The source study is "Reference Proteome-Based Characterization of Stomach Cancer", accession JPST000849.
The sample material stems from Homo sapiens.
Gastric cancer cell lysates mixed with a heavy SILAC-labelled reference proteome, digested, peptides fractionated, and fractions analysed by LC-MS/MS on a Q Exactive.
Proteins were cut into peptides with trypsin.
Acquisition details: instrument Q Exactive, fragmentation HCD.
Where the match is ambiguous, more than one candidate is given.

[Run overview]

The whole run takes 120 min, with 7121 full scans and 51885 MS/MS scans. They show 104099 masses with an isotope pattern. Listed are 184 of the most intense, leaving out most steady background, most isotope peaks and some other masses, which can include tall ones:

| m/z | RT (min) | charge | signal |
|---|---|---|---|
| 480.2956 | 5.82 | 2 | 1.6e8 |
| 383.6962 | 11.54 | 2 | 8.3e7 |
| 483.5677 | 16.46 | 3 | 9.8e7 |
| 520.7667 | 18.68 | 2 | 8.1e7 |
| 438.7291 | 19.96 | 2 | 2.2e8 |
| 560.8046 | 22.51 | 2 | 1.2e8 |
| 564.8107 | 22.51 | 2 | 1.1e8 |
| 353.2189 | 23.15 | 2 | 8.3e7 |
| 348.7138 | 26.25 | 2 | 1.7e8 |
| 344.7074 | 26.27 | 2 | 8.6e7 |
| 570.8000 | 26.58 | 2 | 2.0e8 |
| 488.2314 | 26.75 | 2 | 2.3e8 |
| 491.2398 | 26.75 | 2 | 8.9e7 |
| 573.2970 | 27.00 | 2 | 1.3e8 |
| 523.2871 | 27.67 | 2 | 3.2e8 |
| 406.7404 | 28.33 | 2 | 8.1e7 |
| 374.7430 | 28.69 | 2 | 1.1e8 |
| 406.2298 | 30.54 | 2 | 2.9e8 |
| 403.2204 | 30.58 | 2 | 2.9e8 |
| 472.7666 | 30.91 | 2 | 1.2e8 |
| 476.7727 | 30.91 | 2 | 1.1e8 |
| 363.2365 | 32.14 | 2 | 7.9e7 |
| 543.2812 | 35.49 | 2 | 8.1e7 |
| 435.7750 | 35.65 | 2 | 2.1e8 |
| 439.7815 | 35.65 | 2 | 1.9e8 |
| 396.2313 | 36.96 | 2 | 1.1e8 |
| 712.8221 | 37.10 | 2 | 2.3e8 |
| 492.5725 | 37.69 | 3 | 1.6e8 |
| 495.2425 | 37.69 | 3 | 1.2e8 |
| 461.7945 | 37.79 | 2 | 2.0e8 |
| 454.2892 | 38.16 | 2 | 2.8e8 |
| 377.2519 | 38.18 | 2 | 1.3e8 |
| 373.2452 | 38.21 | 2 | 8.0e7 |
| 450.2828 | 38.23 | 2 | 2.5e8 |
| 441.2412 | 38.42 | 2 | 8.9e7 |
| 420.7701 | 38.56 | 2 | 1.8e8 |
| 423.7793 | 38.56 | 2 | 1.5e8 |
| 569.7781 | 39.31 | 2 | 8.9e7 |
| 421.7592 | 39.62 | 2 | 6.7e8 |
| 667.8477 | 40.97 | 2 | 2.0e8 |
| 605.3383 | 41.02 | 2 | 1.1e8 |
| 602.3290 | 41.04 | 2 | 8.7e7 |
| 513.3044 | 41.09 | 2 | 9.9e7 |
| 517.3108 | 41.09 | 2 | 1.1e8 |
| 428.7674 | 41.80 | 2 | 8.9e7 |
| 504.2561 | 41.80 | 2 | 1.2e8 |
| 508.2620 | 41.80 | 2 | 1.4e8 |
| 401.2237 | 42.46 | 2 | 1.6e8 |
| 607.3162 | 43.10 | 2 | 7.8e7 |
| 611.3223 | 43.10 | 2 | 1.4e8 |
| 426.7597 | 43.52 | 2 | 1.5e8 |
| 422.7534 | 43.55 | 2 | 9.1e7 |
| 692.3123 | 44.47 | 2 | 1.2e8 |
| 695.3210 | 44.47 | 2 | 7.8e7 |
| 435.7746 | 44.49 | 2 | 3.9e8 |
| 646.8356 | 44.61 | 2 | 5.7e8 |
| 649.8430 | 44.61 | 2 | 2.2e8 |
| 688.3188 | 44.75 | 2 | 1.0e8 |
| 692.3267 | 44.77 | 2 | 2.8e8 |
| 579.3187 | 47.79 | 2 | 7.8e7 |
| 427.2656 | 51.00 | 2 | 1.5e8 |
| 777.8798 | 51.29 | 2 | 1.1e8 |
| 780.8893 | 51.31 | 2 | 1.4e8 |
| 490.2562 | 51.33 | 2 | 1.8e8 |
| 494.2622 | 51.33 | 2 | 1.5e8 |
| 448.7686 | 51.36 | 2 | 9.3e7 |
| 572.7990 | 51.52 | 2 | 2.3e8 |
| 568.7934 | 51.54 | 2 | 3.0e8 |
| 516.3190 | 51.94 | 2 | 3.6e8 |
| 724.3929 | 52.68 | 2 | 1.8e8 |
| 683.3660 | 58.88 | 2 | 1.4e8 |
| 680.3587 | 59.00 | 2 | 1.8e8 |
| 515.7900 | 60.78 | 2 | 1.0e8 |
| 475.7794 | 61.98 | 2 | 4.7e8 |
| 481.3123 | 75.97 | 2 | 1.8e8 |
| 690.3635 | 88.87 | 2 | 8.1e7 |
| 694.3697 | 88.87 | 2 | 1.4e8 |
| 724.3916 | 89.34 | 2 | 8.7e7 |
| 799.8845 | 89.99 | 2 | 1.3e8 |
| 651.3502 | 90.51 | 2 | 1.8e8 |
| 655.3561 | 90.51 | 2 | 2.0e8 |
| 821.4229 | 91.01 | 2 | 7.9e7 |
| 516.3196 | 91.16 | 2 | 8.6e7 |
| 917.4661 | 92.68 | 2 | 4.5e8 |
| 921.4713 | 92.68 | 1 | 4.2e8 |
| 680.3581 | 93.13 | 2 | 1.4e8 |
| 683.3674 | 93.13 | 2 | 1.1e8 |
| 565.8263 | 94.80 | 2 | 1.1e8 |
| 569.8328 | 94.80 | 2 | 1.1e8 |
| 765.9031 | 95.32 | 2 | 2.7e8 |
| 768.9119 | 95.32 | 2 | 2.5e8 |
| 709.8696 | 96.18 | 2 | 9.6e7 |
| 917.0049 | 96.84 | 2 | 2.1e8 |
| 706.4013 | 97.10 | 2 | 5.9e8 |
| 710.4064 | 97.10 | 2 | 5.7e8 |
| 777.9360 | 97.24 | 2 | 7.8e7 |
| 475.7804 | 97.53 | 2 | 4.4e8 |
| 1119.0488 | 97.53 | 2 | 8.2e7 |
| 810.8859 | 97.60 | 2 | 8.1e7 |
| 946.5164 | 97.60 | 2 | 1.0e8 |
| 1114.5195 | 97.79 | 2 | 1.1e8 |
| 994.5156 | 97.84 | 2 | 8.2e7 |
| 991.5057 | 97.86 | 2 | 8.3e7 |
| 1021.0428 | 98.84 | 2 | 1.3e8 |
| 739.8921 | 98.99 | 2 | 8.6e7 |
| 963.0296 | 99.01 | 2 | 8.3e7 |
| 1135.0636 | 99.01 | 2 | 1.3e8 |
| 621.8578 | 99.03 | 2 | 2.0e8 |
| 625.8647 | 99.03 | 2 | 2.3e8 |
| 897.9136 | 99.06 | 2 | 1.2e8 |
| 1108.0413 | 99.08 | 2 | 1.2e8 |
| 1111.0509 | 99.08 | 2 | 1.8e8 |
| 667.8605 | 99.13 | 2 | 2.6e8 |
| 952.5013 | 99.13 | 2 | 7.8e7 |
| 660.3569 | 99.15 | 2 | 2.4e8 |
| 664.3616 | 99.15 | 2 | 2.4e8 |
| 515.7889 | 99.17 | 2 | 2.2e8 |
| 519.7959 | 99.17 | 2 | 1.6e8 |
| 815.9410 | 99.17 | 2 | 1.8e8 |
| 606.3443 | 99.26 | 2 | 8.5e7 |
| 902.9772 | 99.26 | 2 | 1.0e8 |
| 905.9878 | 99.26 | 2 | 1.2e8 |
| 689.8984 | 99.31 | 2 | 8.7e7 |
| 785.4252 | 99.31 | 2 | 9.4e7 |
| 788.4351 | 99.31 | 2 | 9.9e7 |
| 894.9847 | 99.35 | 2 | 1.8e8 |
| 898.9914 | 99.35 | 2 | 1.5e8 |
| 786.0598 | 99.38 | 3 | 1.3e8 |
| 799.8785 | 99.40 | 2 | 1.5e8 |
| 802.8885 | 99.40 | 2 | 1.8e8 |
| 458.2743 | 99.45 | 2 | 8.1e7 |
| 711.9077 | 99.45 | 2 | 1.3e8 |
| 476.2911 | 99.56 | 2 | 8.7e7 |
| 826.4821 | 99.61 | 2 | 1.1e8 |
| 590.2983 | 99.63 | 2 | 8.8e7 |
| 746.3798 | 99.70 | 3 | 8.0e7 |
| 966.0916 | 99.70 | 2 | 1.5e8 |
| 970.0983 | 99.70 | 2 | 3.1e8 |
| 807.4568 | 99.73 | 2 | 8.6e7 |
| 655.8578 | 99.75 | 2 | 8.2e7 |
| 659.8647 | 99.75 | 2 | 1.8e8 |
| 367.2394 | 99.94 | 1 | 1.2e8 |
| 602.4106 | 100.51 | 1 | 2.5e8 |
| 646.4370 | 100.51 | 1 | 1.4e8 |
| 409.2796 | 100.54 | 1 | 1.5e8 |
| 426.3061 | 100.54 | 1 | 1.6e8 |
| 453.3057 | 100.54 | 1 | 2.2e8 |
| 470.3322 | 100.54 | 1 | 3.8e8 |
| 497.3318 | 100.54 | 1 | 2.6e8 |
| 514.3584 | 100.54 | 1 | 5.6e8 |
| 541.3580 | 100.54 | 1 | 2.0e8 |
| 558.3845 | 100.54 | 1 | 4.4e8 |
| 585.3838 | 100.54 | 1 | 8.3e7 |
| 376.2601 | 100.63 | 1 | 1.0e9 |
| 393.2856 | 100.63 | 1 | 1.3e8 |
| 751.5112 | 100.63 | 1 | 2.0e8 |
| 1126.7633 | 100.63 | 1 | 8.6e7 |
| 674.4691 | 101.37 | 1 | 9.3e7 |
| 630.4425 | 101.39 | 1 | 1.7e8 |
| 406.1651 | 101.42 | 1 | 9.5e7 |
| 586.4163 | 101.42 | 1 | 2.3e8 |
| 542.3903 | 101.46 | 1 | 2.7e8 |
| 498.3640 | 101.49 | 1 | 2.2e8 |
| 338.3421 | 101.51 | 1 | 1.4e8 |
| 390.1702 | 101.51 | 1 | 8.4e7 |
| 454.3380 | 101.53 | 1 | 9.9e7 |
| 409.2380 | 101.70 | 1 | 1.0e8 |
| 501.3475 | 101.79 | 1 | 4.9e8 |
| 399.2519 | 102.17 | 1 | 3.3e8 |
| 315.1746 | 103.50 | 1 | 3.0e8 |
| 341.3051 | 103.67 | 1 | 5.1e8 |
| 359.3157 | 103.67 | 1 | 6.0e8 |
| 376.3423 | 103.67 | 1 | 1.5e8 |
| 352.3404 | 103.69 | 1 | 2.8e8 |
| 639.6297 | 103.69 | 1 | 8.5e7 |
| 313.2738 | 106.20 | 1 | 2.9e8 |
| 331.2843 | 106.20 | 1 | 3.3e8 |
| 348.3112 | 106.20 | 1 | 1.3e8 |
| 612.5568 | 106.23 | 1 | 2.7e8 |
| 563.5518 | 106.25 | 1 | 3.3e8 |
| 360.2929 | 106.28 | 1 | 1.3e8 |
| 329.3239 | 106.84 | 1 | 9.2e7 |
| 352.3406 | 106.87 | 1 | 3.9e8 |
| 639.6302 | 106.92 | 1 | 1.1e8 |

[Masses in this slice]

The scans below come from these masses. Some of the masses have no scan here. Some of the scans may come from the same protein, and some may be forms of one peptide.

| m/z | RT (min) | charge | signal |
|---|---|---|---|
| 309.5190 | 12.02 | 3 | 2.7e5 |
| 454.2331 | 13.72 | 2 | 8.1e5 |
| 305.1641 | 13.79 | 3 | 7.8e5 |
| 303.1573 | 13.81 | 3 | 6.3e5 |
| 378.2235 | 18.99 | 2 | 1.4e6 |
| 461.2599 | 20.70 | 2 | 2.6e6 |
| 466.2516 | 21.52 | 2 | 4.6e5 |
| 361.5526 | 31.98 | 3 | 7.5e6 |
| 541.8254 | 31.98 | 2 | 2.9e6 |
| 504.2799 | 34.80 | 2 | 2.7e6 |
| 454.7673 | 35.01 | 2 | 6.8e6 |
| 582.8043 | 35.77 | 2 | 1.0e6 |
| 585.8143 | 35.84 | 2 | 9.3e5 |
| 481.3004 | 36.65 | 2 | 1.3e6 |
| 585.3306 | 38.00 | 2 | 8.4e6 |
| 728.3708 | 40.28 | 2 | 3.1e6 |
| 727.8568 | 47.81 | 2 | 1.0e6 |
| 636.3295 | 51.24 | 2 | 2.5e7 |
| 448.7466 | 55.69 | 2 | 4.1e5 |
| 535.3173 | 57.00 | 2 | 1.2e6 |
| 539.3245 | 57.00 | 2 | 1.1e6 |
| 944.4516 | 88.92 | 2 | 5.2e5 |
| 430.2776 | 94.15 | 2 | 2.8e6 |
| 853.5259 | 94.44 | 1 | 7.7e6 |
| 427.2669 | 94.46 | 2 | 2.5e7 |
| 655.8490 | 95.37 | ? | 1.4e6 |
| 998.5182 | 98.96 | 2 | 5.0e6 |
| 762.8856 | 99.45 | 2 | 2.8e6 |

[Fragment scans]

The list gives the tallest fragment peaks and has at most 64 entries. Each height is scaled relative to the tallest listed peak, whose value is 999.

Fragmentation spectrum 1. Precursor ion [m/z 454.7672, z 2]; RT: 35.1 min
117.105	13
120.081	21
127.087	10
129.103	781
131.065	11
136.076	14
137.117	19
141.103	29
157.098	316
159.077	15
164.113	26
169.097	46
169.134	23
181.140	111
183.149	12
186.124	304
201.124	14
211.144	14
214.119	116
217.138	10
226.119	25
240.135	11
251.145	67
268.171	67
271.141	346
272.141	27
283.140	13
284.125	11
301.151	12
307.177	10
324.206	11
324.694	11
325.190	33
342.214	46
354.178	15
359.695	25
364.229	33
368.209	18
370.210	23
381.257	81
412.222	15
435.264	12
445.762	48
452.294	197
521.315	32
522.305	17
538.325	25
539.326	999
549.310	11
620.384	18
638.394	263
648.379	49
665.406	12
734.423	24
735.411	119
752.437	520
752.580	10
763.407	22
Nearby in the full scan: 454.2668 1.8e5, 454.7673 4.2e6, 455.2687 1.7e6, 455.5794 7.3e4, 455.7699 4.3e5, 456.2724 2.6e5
Sequence: GVNVSALSR[Label:13C(6)]
Assignment confidence: 99%
Close rivals: n/a
Protein: V-type proton ATPase catalytic subunit A (ATP6V1A, P38606)
Fragment matches:
* 129.103 = a(2)
* 157.098 = b(2)
* 159.077 = internal SA
* 164.113 = y(1)-NH3
* 181.140 = y(1)
* 186.124 = internal VN-CO
* 201.124 = internal LS
* 214.119 = internal VN
* 251.145 = y(2)-NH3
* 268.171 = y(2)
* 271.141 = b(3)
* 283.140 = internal NVS-H2O
* 301.151 = internal NVS
* 342.214 = a(4)
* 364.229 = y(3)-NH3
* 368.209 = y(7)-NH3++
* 370.210 = b(4)
* 381.257 = y(3)
* 435.264 = y(4)-NH3
* 445.762 = precursor-H2O++
* 452.294 = y(4)
* 521.315 = y(5)-H2O
* 539.326 = y(5)
* 620.384 = y(6)-H2O
* 638.394 = y(6)
* 734.423 = y(7)-H2O
* 735.411 = y(7)-NH3
* 752.437 = y(7)

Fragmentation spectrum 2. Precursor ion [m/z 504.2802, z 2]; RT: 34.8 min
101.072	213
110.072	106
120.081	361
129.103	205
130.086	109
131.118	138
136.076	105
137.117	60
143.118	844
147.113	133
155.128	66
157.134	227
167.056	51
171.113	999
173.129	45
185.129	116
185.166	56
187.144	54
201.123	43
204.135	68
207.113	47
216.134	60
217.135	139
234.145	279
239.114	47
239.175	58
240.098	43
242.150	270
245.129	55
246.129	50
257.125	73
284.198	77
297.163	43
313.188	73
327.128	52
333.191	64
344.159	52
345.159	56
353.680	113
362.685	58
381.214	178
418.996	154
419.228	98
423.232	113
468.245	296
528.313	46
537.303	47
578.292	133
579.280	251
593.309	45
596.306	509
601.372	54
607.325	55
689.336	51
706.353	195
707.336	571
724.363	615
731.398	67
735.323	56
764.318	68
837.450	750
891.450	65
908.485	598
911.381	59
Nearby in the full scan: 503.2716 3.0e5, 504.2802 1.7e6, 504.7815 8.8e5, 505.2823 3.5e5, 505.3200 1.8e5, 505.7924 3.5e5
Sequence: VALQQSFSK
Assignment confidence: 99%
Close rivals: n/a
Protein: Disco-interacting protein 2 homolog B (DIP2B, Q9P265)
Fragment matches:
* 101.072 = imm Q
* 120.081 = imm F
* 129.103 = y(1)-H2O
* 130.086 = y(1)-NH3
* 143.118 = a(2)
* 147.113 = y(1)
* 157.134 = internal AL-CO
* 171.113 = b(2)
* 185.129 = internal AL
* 216.134 = y(2)-H2O
* 234.145 = y(2)
* 242.150 = internal LQ
* 257.125 = internal QQ
* 284.198 = b(3)
* 313.188 = internal ALQ
* 344.159 = internal QQS
* 353.680 = y(6)-H2O++
* 362.685 = y(6)++
* 381.214 = y(3)
* 419.228 = y(7)++
* 468.245 = y(4)
* 578.292 = y(5)-H2O
* 579.280 = y(5)-NH3
* 596.306 = y(5)
* 706.353 = y(6)-H2O
* 707.336 = y(6)-NH3
* 724.363 = y(6)
* 837.450 = y(7)
* 908.485 = y(8)

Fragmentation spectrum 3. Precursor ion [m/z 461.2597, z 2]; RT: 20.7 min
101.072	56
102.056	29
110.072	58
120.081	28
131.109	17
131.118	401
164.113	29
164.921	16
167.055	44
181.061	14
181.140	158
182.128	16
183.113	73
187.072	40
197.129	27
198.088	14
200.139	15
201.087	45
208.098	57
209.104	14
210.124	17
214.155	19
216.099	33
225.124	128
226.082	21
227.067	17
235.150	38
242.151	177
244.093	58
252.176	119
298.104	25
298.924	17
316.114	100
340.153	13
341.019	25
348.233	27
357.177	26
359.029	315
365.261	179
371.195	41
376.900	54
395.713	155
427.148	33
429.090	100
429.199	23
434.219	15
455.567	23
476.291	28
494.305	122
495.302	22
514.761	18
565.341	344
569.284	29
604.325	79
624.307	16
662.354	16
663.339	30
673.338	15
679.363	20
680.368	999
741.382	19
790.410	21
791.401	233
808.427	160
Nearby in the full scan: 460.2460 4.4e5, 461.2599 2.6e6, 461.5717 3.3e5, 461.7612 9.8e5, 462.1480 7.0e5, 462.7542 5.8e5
Sequence: LQDAEIAR[Label:13C(6)]
Assignment confidence: 99%
Close rivals: n/a
Protein: Protein S100-A6 (S100A6, P06703)
Fragment matches:
* 101.072 = imm Q
* 102.056 = imm E
* 164.113 = y(1)-NH3
* 181.140 = y(1)
* 187.072 = internal DA
* 201.087 = internal AE
* 214.155 = a(2)
* 216.099 = internal QD-CO
* 225.124 = b(2)-NH3
* 235.150 = y(2)-NH3
* 242.151 = b(2)
* 244.093 = internal QD
* 252.176 = y(2)
* 298.104 = internal DAE-H2O
* 316.114 = internal DAE
* 340.153 = b(3)-NH3
* 348.233 = y(3)-NH3
* 357.177 = b(3)
* 365.261 = y(3)
* 395.713 = y(7)-H2O++
* 429.199 = internal DAEI
* 476.291 = y(4)-H2O
* 494.305 = y(4)
* 565.341 = y(5)
* 662.354 = y(6)-H2O
* 663.339 = y(6)-NH3
* 680.368 = y(6)
* 741.382 = b(7)
* 790.410 = y(7)-H2O
* 791.401 = y(7)-NH3
* 808.427 = y(7)

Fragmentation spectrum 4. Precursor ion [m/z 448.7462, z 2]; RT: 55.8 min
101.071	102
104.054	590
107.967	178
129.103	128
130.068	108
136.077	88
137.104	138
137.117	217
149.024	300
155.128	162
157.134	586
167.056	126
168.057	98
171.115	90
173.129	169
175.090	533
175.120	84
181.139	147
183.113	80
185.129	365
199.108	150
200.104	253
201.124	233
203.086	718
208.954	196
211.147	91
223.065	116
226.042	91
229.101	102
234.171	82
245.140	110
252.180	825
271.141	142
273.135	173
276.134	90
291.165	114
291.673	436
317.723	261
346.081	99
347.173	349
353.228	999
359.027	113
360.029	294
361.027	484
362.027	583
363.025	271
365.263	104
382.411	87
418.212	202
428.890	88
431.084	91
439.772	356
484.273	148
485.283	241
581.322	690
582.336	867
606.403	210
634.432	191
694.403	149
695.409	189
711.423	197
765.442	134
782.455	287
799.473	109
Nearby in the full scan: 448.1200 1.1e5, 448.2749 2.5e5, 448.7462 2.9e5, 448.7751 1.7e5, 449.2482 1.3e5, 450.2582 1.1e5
Sequence: MALPMPTK[Label:13C(6)15N(2)]
Assignment confidence: 95%
Close rivals: n/a
Protein: Disco-interacting protein 2 homolog B (DIP2B, Q9P265)
Fragment matches:
* 104.054 = imm M
* 137.117 = y(1)-H2O
* 155.128 = y(1)
* 175.090 = a(2)
* 203.086 = b(2)
* 291.165 = y(5)++
* 353.228 = y(3)
* 484.273 = y(4)
* 581.322 = y(5)
* 694.403 = y(6)
* 765.442 = y(7)

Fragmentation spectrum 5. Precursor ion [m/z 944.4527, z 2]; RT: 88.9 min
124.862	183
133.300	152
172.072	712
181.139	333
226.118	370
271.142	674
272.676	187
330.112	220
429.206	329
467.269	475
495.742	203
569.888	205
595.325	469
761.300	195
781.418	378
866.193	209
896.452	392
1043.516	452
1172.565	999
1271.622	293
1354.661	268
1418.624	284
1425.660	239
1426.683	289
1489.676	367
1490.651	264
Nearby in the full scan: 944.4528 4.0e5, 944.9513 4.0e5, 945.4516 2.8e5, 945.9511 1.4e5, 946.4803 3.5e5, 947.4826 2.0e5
Sequence: NGVQAM[Oxidation]VEFDSVQSAQR[Label:13C(6)]
Assignment confidence: 99%
Close rivals: n/a
Protein: Heterogeneous nuclear ribonucleoprotein L (HNRNPL, P14866)
Fragment matches:
* 172.072 = b(2)
* 181.139 = y(1)
* 271.142 = b(3)
* 467.269 = y(4)
* 595.325 = y(5)
* 781.418 = y(7)
* 896.452 = y(8)
* 1043.516 = y(9)
* 1172.565 = y(10)
* 1271.622 = y(11)
* 1354.661 = y(12)-CH4SO
* 1489.676 = y(13)
* 1490.651 = b(14)-H2O

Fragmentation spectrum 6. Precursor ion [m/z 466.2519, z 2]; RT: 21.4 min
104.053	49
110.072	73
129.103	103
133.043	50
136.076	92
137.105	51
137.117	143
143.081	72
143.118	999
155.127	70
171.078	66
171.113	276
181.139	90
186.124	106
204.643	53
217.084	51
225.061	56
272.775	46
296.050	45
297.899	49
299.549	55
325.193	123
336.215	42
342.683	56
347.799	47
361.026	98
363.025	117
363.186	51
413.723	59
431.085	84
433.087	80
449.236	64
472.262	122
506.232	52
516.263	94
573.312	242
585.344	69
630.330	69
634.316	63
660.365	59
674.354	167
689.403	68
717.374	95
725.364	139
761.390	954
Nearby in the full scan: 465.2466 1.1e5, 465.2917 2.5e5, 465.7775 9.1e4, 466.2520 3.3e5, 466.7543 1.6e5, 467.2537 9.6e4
Sequence: AVSTTFGSR[Label:13C(6)]
Assignment confidence: 99%
Close rivals: n/a
Protein: Disco-interacting protein 2 homolog B (DIP2B, Q9P265)
Fragment matches:
* 143.118 = a(2)
* 171.113 = b(2)
* 181.139 = y(1)
* 325.193 = y(3)
* 472.262 = y(4)
* 573.312 = y(5)
* 674.354 = y(6)
* 761.390 = y(7)

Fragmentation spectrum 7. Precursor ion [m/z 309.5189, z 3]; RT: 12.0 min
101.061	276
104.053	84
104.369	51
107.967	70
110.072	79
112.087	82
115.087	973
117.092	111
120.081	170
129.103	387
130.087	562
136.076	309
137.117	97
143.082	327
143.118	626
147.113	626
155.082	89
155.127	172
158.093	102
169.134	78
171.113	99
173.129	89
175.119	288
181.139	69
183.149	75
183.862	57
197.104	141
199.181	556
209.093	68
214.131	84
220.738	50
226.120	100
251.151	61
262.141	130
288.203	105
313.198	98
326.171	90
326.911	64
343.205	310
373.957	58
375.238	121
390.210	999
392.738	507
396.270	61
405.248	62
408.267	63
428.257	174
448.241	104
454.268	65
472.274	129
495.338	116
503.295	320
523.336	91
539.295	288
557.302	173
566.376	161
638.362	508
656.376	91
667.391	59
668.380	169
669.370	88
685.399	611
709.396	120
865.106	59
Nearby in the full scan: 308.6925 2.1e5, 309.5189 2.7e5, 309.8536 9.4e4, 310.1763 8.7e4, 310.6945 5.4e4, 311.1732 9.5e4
Sequence: AAVGRPLDK
Assignment confidence: 99%
Close rivals: n/a
Protein: Programmed cell death 6-interacting protein (PDCD6IP, Q8WUM4)
Fragment matches:
* 112.087 = imm R-NH3
* 115.087 = a(2)
* 129.103 = y(1)-H2O
* 130.087 = y(1)-NH3
* 143.082 = b(2)
* 147.113 = y(1)
* 262.141 = y(2)
* 313.198 = internal VGR
* 326.171 = internal PLD
* 343.205 = y(6)++
* 392.738 = y(7)++
* 428.257 = y(8)++
* 454.268 = y(4)-H2O
* 472.274 = y(4)
* 667.391 = y(6)-H2O
* 668.380 = y(6)-NH3
* 685.399 = y(6)

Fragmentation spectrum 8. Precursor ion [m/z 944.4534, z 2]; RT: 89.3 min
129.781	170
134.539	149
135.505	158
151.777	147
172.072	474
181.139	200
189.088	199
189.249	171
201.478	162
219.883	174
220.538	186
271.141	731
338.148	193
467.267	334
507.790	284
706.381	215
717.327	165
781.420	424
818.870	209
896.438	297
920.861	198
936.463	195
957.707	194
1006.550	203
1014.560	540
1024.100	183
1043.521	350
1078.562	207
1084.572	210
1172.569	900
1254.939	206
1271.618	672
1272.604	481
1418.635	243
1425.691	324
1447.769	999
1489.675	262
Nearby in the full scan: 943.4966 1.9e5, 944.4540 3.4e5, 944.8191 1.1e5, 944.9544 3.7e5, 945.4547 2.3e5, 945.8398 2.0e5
The same precursor as scan 5 and at about the same time. The peaks in common include that scan's b(3), y(1), y(4), y(7), y(8), y(9), y(10) and y(11).
Sequence: NGVQAM[Oxidation]VEFDSVQSAQR[Label:13C(6)]
Assignment confidence: 99%
Close rivals: n/a
Protein: Heterogeneous nuclear ribonucleoprotein L (HNRNPL, P14866)
Fragment matches:
* 172.072 = b(2)
* 181.139 = y(1)
* 271.141 = b(3)
* 467.267 = y(4)
* 781.420 = y(7)
* 896.438 = y(8)
* 1043.521 = y(9)
* 1172.569 = y(10)
* 1271.618 = y(11)

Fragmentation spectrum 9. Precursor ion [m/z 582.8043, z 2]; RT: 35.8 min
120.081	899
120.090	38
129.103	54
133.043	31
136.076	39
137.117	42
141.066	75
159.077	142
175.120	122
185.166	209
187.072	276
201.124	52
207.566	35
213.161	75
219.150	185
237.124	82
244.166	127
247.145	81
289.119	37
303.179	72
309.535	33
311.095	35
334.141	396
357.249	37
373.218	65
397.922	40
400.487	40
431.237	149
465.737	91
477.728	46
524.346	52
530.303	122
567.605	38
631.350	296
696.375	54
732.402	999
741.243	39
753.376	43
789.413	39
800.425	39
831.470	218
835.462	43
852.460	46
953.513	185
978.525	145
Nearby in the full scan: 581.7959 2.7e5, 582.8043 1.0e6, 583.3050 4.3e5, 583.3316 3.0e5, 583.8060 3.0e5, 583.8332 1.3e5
Sequence: GEFVTTVQQR
Assignment confidence: 99%
Close rivals: n/a
Protein: Malate dehydrogenase, cytoplasmic (MDH1, P40925)
Fragment matches:
* 120.081 = imm F
* 159.077 = a(2)
* 175.120 = y(1)
* 187.072 = b(2)
* 201.124 = internal VT
* 219.150 = internal FV-CO
* 247.145 = internal FV
* 303.179 = y(2)
* 334.141 = b(3)
* 431.237 = y(3)
* 530.303 = y(4)
* 631.350 = y(5)
* 732.402 = y(6)
* 831.470 = y(7)

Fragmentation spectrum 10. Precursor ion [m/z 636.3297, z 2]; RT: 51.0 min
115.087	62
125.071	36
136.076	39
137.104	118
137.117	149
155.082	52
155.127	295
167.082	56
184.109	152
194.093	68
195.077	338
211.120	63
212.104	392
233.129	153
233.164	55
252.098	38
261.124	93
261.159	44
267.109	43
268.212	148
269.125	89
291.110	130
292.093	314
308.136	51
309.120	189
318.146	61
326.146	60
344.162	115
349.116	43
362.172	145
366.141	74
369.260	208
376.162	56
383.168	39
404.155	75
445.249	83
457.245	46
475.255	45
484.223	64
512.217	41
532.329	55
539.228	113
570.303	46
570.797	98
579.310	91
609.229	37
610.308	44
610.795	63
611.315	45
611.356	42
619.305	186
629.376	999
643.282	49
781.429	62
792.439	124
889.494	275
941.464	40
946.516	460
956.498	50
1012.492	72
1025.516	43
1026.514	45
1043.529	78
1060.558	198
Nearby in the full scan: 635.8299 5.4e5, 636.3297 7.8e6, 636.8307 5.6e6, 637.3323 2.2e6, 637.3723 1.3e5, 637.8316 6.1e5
Sequence: NPNGPYPYTLK[Label:13C(6)15N(2)]
Assignment confidence: 99%
Close rivals: n/a
Protein: Heterogeneous nuclear ribonucleoprotein L (HNRNPL, P14866)
Fragment matches:
* 136.076 = imm Y
* 137.117 = y(1)-H2O
* 155.082 = internal GP
* 155.127 = y(1)
* 184.109 = a(2)
* 194.093 = b(2)-H2O
* 195.077 = b(2)-NH3
* 212.104 = b(2)
* 233.129 = internal PY-CO
* 261.124 = internal PY
* 268.212 = y(2)
* 269.125 = internal PNG
* 308.136 = b(3)-H2O
* 309.120 = b(3)-NH3
* 318.146 = internal GPY
* 326.146 = b(3)
* 344.162 = internal PYT-H2O
* 362.172 = internal PYT
* 366.141 = b(4)-NH3
* 369.260 = y(3)
* 383.168 = b(4)
* 445.249 = y(7)++
* 475.255 = internal PYTL
* 532.329 = y(4)
* 570.303 = y(10)-H2O++
* 570.797 = y(10)-NH3++
* 579.310 = y(10)++
* 629.376 = y(5)
* 643.282 = b(6)
* 792.439 = y(6)
* 889.494 = y(7)
* 946.516 = y(8)
* 1043.529 = y(9)-NH3
* 1060.558 = y(9)

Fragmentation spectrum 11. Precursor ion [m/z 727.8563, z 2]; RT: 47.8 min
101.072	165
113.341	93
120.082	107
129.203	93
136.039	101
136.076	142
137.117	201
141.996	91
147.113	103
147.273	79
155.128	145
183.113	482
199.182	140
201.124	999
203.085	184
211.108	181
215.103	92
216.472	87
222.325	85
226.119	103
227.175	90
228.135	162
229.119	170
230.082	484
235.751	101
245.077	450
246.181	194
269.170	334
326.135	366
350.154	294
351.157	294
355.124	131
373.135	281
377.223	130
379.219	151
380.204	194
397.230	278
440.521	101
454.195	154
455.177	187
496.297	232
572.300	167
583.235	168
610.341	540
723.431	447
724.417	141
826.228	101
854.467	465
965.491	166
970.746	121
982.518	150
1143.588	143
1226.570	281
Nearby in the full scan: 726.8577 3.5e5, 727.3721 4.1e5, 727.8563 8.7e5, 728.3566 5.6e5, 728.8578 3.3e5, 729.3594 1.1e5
Sequence: EVDEQMLNVQNK[Label:13C(6)15N(2)]
Assignment confidence: 99%
Close rivals: n/a
Protein: Tubulin beta-4B chain (TUBB4B, P68371) (or a close relative)
Fragment matches:
* 101.072 = imm Q
* 137.117 = y(1)-H2O
* 155.128 = y(1)
* 201.124 = a(2)
* 211.108 = b(2)-H2O
* 215.103 = internal VD
* 228.135 = internal LN
* 229.119 = b(2)
* 245.077 = internal DE
* 269.170 = y(2)
* 326.135 = b(3)-H2O
* 355.124 = internal DEQ-H2O
* 373.135 = internal DEQ
* 379.219 = y(3)-H2O
* 380.204 = y(3)-NH3
* 397.230 = y(3)
* 455.177 = b(4)-H2O
* 496.297 = y(4)
* 583.235 = b(5)-H2O
* 610.341 = y(5)
* 723.431 = y(6)
* 854.467 = y(7)
* 965.491 = y(8)-NH3
* 982.518 = y(8)

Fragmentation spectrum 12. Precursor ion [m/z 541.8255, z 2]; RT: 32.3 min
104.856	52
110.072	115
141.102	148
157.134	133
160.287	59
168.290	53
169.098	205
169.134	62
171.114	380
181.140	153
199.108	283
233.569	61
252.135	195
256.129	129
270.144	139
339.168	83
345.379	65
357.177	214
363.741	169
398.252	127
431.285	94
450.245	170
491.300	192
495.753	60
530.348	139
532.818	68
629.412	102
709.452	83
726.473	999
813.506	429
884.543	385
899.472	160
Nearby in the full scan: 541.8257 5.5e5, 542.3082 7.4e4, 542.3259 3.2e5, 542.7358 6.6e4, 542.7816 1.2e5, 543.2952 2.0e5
Sequence: TPASPVVHIR[Label:13C(6)]
Assignment confidence: 99%
Close rivals: n/a
Protein: Heterogeneous nuclear ribonucleoprotein L (HNRNPL, P14866)
Fragment matches:
* 110.072 = imm H
* 141.102 = internal PA-CO
* 169.098 = internal PA
* 171.114 = a(2)
* 181.140 = y(1)
* 199.108 = b(2)
* 252.135 = b(3)-H2O
* 256.129 = internal PAS
* 270.144 = b(3)
* 339.168 = b(4)-H2O
* 357.177 = b(4)
* 363.741 = y(6)++
* 398.252 = y(7)-H2O++
* 431.285 = y(3)
* 491.300 = y(9)++
* 530.348 = y(4)
* 532.818 = precursor-H2O++
* 709.452 = y(6)-NH3
* 726.473 = y(6)
* 813.506 = y(7)
* 884.543 = y(8)

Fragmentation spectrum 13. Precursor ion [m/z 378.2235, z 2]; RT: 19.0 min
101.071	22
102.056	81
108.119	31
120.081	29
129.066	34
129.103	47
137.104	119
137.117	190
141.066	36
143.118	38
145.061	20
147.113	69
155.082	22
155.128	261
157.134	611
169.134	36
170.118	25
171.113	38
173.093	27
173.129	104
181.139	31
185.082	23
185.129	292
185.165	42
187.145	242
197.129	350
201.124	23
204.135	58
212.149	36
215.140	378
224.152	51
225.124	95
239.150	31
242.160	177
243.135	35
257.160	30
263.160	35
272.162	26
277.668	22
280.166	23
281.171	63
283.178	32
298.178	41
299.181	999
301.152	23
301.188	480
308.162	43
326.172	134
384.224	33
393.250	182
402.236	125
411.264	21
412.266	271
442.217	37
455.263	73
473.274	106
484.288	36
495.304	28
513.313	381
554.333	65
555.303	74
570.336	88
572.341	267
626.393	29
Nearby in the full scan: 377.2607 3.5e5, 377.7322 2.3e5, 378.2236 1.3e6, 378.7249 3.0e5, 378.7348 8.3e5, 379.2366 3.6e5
Sequence: ELTIGSK[Label:13C(6)15N(2)]
Assignment confidence: 95%
Close rivals: n/a
Protein: Protein S100-A6 (S100A6, P06703) (or a close relative)
Fragment matches:
* 102.056 = a(1)
* 137.117 = y(1)-H2O
* 143.118 = internal IG-CO
* 145.061 = internal GS
* 155.128 = y(1)
* 171.113 = internal IG
* 215.140 = a(2)
* 224.152 = y(2)-H2O
* 225.124 = b(2)-H2O
* 242.160 = y(2)
* 243.135 = b(2)
* 257.160 = y(5)++
* 272.162 = internal TIG
* 281.171 = y(3)-H2O
* 299.181 = y(3)
* 326.172 = b(3)-H2O
* 412.266 = y(4)
* 495.304 = y(5)-H2O
* 513.313 = y(5)
* 626.393 = y(6)

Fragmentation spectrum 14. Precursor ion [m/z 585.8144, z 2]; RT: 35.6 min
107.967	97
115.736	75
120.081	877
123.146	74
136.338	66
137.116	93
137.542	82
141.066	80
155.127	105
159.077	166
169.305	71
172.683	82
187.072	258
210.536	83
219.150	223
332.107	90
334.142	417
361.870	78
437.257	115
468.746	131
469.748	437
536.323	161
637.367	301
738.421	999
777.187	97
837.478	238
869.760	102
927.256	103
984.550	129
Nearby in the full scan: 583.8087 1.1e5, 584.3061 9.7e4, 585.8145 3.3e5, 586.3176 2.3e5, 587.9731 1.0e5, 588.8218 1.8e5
Relative to scan 9, the neutral mass is about 6.02 Da heavier. Recurring here: that scan's b(2) and b(3). Moved by the same mass: scan 9's y(3) to 437.257, y(4) to 536.323, y(5) to 637.367, y(6) to 738.421, y(7) to 837.478.
Sequence: GEFVTTVQQR[Label:13C(6)]
Assignment confidence: 99%
Close rivals: n/a
Protein: Malate dehydrogenase, cytoplasmic (MDH1, P40925)
Fragment matches:
* 120.081 = imm F
* 159.077 = a(2)
* 187.072 = b(2)
* 334.142 = b(3)
* 437.257 = y(3)
* 536.323 = y(4)
* 637.367 = y(5)
* 738.421 = y(6)
* 837.478 = y(7)
* 984.550 = y(8)

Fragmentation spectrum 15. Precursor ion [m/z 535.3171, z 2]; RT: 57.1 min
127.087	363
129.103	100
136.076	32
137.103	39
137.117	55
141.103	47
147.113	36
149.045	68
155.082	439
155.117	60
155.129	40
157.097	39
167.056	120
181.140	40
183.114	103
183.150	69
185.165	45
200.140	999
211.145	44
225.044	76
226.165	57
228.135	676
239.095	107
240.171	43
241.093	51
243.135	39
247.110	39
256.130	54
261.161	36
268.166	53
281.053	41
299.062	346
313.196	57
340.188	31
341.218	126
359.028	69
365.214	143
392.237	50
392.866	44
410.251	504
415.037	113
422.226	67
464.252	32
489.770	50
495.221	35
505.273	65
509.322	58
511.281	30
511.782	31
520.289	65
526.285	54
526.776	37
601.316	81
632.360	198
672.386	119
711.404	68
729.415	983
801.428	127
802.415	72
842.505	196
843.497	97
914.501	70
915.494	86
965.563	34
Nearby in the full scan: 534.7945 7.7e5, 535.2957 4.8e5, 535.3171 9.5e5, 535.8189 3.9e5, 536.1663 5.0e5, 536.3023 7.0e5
Sequence: NIIPPLSSTK
Assignment confidence: 98%
Close rivals: n/a
Protein: ATP-dependent (S)-NAD(P)H-hydrate dehydratase (NAXD, Q8IW45)
Fragment matches:
* 129.103 = y(1)-H2O
* 147.113 = y(1)
* 183.150 = internal IP-CO
* 200.140 = a(2)
* 211.145 = internal IP
* 228.135 = b(2)
* 341.218 = b(3)
* 365.214 = y(7)++
* 422.226 = y(4)
* 632.360 = y(6)
* 711.404 = y(7)-H2O
* 729.415 = y(7)
* 842.505 = y(8)

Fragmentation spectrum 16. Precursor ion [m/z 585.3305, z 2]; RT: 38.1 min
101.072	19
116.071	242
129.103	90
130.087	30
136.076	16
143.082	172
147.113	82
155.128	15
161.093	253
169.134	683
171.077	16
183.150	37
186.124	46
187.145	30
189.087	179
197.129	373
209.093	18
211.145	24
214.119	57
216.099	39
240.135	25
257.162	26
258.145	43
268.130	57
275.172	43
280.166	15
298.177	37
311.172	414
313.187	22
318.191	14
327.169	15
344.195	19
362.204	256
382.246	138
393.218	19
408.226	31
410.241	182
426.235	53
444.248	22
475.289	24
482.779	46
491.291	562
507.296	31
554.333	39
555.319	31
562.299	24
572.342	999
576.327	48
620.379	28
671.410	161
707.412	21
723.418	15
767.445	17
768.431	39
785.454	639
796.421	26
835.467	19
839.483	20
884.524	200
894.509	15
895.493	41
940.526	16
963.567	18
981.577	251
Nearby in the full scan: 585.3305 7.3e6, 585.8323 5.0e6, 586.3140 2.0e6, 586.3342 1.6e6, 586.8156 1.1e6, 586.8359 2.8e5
Sequence: STPVNVPISQK
Assignment confidence: 99%
Close rivals: n/a
Protein: Programmed cell death 6-interacting protein (PDCD6IP, Q8WUM4)
Fragment matches:
* 101.072 = imm Q
* 129.103 = y(1)-H2O
* 130.087 = y(1)-NH3
* 147.113 = y(1)
* 161.093 = a(2)
* 169.134 = internal PV-CO
* 171.077 = b(2)-H2O
* 183.150 = internal PI-CO
* 186.124 = internal VN-CO
* 189.087 = b(2)
* 197.129 = internal PV
* 211.145 = internal PI
* 214.119 = internal VN
* 216.099 = internal SQ
* 257.162 = y(2)-H2O
* 258.145 = a(3)
* 268.130 = b(3)-H2O
* 275.172 = y(2)
* 280.166 = internal TPV-H2O
* 298.177 = internal TPV
* 311.172 = internal PVN
* 313.187 = internal VNV
* 344.195 = y(3)-H2O
* 362.204 = y(3)
* 410.241 = internal PVNV
* 426.235 = internal PISQ
* 475.289 = y(4)
* 482.779 = y(9)-NH3++
* 491.291 = y(9)++
* 507.296 = internal PVNVP
* 554.333 = y(5)-H2O
* 555.319 = y(5)-NH3
* 572.342 = y(5)
* 576.327 = precursor-H2O++
* 620.379 = internal PVNVPI
* 671.410 = y(6)
* 767.445 = y(7)-H2O
* 768.431 = y(7)-NH3
* 785.454 = y(7)
* 884.524 = y(8)
* 895.493 = b(9)
* 963.567 = y(9)-H2O
* 981.577 = y(9)

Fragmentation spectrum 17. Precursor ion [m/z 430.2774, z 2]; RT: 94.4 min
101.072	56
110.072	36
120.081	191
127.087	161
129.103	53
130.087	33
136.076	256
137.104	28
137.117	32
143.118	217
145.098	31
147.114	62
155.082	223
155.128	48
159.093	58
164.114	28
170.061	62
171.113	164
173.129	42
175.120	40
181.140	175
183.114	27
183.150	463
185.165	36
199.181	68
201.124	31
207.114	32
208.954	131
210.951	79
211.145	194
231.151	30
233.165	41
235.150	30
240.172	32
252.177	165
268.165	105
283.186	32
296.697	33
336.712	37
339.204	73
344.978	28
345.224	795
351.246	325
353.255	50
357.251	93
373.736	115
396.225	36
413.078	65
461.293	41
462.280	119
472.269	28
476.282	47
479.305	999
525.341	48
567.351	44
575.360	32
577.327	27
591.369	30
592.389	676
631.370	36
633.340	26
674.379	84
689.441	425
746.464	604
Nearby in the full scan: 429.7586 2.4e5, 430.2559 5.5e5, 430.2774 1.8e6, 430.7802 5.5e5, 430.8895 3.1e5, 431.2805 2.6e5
Sequence: LGPLQVAR[Label:13C(6)]
Assignment confidence: 99%
Close rivals: n/a
Protein: Electron transfer flavoprotein subunit beta (ETFB, P38117)
Fragment matches:
* 101.072 = imm Q
* 127.087 = internal GP-CO
* 143.118 = a(2)
* 155.082 = internal GP
* 164.114 = y(1)-NH3
* 171.113 = b(2)
* 181.140 = y(1)
* 183.150 = internal PL-CO
* 211.145 = internal PL
* 235.150 = y(2)-NH3
* 240.172 = a(3)
* 252.177 = y(2)
* 268.165 = b(3)
* 296.697 = y(5)++
* 336.712 = y(6)-NH3++
* 339.204 = internal PLQ
* 345.224 = y(6)++
* 351.246 = y(3)
* 373.736 = y(7)++
* 396.225 = internal GPLQ
* 461.293 = y(4)-H2O
* 462.280 = y(4)-NH3
* 479.305 = y(4)
* 575.360 = y(5)-NH3
* 592.389 = y(5)
* 689.441 = y(6)
* 746.464 = y(7)

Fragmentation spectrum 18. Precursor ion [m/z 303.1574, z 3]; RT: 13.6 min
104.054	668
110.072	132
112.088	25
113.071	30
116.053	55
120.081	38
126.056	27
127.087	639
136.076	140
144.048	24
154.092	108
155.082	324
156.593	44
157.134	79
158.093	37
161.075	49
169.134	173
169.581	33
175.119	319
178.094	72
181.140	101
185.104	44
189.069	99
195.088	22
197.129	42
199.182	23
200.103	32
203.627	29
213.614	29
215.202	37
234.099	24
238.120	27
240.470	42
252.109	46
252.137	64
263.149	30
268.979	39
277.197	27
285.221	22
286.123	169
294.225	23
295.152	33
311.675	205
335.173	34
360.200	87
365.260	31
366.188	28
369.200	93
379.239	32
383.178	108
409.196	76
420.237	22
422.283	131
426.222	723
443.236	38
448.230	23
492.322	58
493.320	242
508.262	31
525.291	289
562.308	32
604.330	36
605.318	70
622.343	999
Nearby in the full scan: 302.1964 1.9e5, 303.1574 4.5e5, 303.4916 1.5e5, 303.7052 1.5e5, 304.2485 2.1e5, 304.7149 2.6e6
Sequence: MGPPVGGHR
Assignment confidence: 99%
Close rivals: n/a
Protein: Heterogeneous nuclear ribonucleoprotein L (HNRNPL, P14866)
Fragment matches:
* 104.054 = imm M
* 110.072 = imm H
* 112.088 = imm R-NH3
* 127.087 = internal GP-CO
* 155.082 = internal GP
* 156.593 = y(2)++
* 158.093 = y(1)-NH3
* 161.075 = a(2)
* 169.134 = internal PV-CO
* 175.119 = y(1)
* 185.104 = y(3)++
* 189.069 = b(2)
* 195.088 = internal GH
* 197.129 = internal PV
* 213.614 = y(4)++
* 240.470 = y(7)+++
* 252.109 = internal GGH
* 252.137 = internal GPP
* 263.149 = y(5)++
* 286.123 = b(3)
* 295.152 = y(2)-NH3
* 311.675 = y(6)++
* 360.200 = y(7)++
* 369.200 = y(3)
* 383.178 = b(4)
* 409.196 = y(4)-NH3
* 426.222 = y(4)
* 448.230 = internal PVGGH
* 508.262 = y(5)-NH3
* 525.291 = y(5)
* 605.318 = y(6)-NH3
* 622.343 = y(6)

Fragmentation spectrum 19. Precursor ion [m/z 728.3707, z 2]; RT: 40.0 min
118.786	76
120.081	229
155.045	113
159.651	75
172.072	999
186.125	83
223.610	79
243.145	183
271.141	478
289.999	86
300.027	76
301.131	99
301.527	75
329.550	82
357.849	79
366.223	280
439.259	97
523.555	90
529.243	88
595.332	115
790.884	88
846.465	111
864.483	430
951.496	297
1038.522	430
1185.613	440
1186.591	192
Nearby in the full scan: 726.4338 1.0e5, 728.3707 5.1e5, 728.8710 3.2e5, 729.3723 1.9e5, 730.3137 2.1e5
Sequence: GNVFSSPTAAGTPNK[Label:13C(6)15N(2)]
Assignment confidence: 99%
Close rivals: n/a
Protein: Caldesmon (CALD1, Q05682)
Fragment matches:
* 120.081 = imm F
* 155.045 = b(2)-NH3
* 172.072 = b(2)
* 243.145 = a(3)
* 271.141 = b(3)
* 366.223 = y(3)
* 595.332 = y(6)
* 846.465 = y(9)-H2O
* 864.483 = y(9)
* 951.496 = y(10)
* 1038.522 = y(11)
* 1185.613 = y(12)

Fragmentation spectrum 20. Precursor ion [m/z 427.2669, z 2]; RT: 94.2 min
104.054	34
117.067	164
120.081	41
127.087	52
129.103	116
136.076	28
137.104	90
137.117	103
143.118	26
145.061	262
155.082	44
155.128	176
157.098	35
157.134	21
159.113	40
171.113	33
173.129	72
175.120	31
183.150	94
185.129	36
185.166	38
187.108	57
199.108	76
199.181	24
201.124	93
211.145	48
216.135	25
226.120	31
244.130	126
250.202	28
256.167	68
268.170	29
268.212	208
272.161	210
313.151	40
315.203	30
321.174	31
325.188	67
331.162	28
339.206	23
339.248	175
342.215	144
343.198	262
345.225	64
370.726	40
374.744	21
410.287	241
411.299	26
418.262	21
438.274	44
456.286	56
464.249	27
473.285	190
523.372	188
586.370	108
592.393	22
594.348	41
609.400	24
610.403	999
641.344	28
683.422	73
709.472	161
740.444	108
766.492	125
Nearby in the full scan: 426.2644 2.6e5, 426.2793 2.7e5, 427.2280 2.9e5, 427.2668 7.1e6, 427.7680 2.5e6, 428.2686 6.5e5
Compared with scan 17, this peptide measures about 6.02 Da lighter. The peaks in common include that scan's b(2) and b(3). Moved by the same mass: that scan's y(1) to 175.120, y(3) to 345.225, y(4) to 473.285, y(5) to 586.370, y(6) to 683.422.
Sequence: LGPLQVAR
Assignment confidence: 90%
Close rivals: n/a
Protein: Electron transfer flavoprotein subunit beta (ETFB, P38117)
Fragment matches:
* 143.118 = a(2)
* 171.113 = b(2)
* 175.120 = y(1)
* 268.170 = b(3)
* 342.215 = y(6)++
* 345.225 = y(3)
* 370.726 = y(7)++
* 418.262 = precursor-H2O++
* 473.285 = y(4)
* 586.370 = y(5)
* 683.422 = y(6)
* 740.444 = y(7)

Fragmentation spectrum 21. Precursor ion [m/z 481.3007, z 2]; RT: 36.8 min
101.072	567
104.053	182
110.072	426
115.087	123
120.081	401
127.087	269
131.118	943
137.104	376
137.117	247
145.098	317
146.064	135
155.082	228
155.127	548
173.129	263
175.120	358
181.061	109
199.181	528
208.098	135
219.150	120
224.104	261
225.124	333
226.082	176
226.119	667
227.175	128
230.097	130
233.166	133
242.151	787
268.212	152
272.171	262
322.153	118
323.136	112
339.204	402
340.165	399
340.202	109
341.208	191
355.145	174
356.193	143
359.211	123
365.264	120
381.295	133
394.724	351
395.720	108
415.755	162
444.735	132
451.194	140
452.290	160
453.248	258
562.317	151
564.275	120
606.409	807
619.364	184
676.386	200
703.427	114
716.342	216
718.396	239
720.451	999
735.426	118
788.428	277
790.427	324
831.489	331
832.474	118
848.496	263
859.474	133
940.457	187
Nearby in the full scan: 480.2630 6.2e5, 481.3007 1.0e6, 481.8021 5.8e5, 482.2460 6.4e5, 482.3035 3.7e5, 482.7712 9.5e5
Sequence: IQNPQILK[Label:13C(6)15N(2)]
Assignment confidence: 99%
Close rivals: n/a
Protein: Lipopolysaccharide-responsive and beige-like anchor protein (LRBA, P50851)
Fragment matches:
* 101.072 = imm Q
* 137.117 = y(1)-H2O
* 155.127 = y(1)
* 225.124 = b(2)-NH3
* 242.151 = b(2)
* 268.212 = y(2)
* 339.204 = internal PQI
* 340.165 = internal QNP
* 356.193 = b(3)
* 381.295 = y(3)
* 452.290 = internal PQIL
* 453.248 = b(4)
* 564.275 = b(5)-NH3
* 606.409 = y(5)
* 676.386 = b(6)-H2O
* 703.427 = y(6)-NH3
* 720.451 = y(6)
* 831.489 = y(7)-NH3
* 848.496 = y(7)

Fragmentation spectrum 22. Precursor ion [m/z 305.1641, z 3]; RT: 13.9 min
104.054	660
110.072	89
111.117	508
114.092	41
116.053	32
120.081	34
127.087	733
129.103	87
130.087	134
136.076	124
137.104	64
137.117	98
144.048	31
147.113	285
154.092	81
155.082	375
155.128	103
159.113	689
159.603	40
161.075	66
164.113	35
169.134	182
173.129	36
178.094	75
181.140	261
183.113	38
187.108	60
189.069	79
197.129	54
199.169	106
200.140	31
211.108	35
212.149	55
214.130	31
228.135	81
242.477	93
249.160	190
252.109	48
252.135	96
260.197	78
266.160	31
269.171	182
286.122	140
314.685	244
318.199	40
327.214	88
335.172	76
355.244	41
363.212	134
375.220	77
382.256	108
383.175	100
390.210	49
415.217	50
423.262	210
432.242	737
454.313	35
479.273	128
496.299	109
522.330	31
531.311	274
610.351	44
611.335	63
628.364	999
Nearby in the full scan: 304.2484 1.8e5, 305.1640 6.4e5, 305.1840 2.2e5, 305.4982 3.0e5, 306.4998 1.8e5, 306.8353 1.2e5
Compared with scan 18, this peptide measures about 6.02 Da heavier. Shared peaks include scan 18's b(2), b(3) and b(4). Moved by the same mass, divided by the ion's charge: scan 18's y(1) to 181.140, y(2)++ to 159.603, y(3) to 375.220, y(4) to 432.242, y(5) to 531.311.
Sequence: MGPPVGGHR[Label:13C(6)]
Assignment confidence: 99%
Close rivals: n/a
Protein: Heterogeneous nuclear ribonucleoprotein L (HNRNPL, P14866)
Fragment matches:
* 104.054 = imm M
* 110.072 = imm H
* 127.087 = internal GP-CO
* 155.082 = internal GP
* 159.603 = y(2)++
* 161.075 = a(2)
* 164.113 = y(1)-NH3
* 169.134 = internal PV-CO
* 181.140 = y(1)
* 189.069 = b(2)
* 197.129 = internal PV
* 242.477 = y(7)+++
* 252.109 = internal GGH
* 252.135 = internal GPP
* 266.160 = y(5)++
* 286.122 = b(3)
* 314.685 = y(6)++
* 318.199 = y(2)
* 363.212 = y(7)++
* 375.220 = y(3)
* 383.175 = b(4)
* 415.217 = y(4)-NH3
* 432.242 = y(4)
* 531.311 = y(5)
* 611.335 = y(6)-NH3
* 628.364 = y(6)

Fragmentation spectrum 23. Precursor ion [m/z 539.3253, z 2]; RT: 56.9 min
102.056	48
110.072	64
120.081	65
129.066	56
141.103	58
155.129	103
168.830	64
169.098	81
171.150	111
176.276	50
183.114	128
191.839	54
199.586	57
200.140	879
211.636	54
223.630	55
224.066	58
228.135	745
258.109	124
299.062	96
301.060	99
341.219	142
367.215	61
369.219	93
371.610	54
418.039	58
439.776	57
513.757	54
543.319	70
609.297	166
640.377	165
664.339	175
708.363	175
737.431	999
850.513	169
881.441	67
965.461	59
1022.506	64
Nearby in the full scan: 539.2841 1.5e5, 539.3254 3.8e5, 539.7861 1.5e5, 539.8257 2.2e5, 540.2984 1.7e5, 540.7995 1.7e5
Against scan 15, the neutral mass is about 8.02 Da heavier. Shared peaks include that scan's b(2) and b(3). Shifted by that mass, divided by the ion's charge: scan 15's y(1) to 155.129, y(6) to 640.377, y(7) to 737.431, y(7)++ to 369.219, y(8) to 850.513.
Sequence: NIIPPLSSTK[Label:13C(6)15N(2)]
Assignment confidence: 99%
Close rivals: n/a
Protein: ATP-dependent (S)-NAD(P)H-hydrate dehydratase (NAXD, Q8IW45)
Fragment matches:
* 155.129 = y(1)
* 200.140 = a(2)
* 228.135 = b(2)
* 341.219 = b(3)
* 369.219 = y(7)++
* 543.319 = y(5)
* 640.377 = y(6)
* 737.431 = y(7)
* 850.513 = y(8)

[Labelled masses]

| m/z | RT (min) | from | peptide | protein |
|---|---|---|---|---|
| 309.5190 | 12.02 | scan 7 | AAVGRPLDK | PDCD6IP |
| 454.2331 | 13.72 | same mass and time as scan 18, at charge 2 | MGPPVGGHR | HNRNPL |
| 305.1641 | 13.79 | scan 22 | MGPPVGGHR[Label:13C(6)] | HNRNPL |
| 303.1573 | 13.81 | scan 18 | MGPPVGGHR | HNRNPL |
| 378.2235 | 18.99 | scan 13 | ELTIGSK[Label:13C(6)15N(2)] | S100A6 (or a close relative) |
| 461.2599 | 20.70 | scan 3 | LQDAEIAR[Label:13C(6)] | S100A6 |
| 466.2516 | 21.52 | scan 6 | AVSTTFGSR[Label:13C(6)] | DIP2B |
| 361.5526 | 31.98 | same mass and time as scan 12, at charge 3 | TPASPVVHIR[Label:13C(6)] | HNRNPL |
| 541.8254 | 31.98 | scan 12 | TPASPVVHIR[Label:13C(6)] | HNRNPL |
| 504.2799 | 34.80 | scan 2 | VALQQSFSK | DIP2B |
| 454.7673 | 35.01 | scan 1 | GVNVSALSR[Label:13C(6)] | ATP6V1A |
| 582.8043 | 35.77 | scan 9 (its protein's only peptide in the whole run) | GEFVTTVQQR | MDH1 (rests on one peptide) |
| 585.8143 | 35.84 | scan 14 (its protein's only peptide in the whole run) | GEFVTTVQQR[Label:13C(6)] | MDH1 (rests on one peptide) |
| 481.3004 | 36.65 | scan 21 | IQNPQILK[Label:13C(6)15N(2)] | LRBA |
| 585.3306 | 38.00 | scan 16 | STPVNVPISQK | PDCD6IP |
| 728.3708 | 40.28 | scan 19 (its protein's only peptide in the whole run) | GNVFSSPTAAGTPNK[Label:13C(6)15N(2)] | CALD1 (rests on one peptide) |
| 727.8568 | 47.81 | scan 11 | EVDEQMLNVQNK[Label:13C(6)15N(2)] | TUBB4B (or a close relative) |
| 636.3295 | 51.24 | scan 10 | NPNGPYPYTLK[Label:13C(6)15N(2)] | HNRNPL |
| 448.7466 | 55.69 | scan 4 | MALPMPTK[Label:13C(6)15N(2)] | DIP2B |
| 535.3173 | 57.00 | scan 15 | NIIPPLSSTK | NAXD |
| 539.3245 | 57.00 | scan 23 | NIIPPLSSTK[Label:13C(6)15N(2)] | NAXD |
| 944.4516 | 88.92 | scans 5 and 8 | NGVQAM[Oxidation]VEFDSVQSAQR[Label:13C(6)] | HNRNPL |
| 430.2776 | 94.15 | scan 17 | LGPLQVAR[Label:13C(6)] | ETFB |
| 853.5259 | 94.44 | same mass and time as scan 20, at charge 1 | LGPLQVAR | ETFB |
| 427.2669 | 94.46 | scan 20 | LGPLQVAR | ETFB |
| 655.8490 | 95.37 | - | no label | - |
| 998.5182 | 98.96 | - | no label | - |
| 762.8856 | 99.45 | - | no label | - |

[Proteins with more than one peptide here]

- Scans 2, 4 and 6: 3 peptides of Disco-interacting protein 2 homolog B (DIP2B, Q9P265). These scans cover residues 119-126, 1292-1300 and 1311-1319 of its 1576 residues.
- Scans 3 and 13: 2 peptides of Protein S100-A6 (S100A6, P06703). These scans cover residues 41-55 of its 90 residues. 1 of the peptides could also come from a close relative.
- Scans 5, 8, 10, 12, 18 and 22: 4 peptides of Heterogeneous nuclear ribonucleoprotein L (HNRNPL, P14866). These scans cover residues 98-107, 230-246, 345-353 and 569-579 of its 589 residues.
- Scans 7 and 16: 2 peptides of Programmed cell death 6-interacting protein (PDCD6IP, Q8WUM4). These scans cover residues 52-60 and 340-350 of its 868 residues.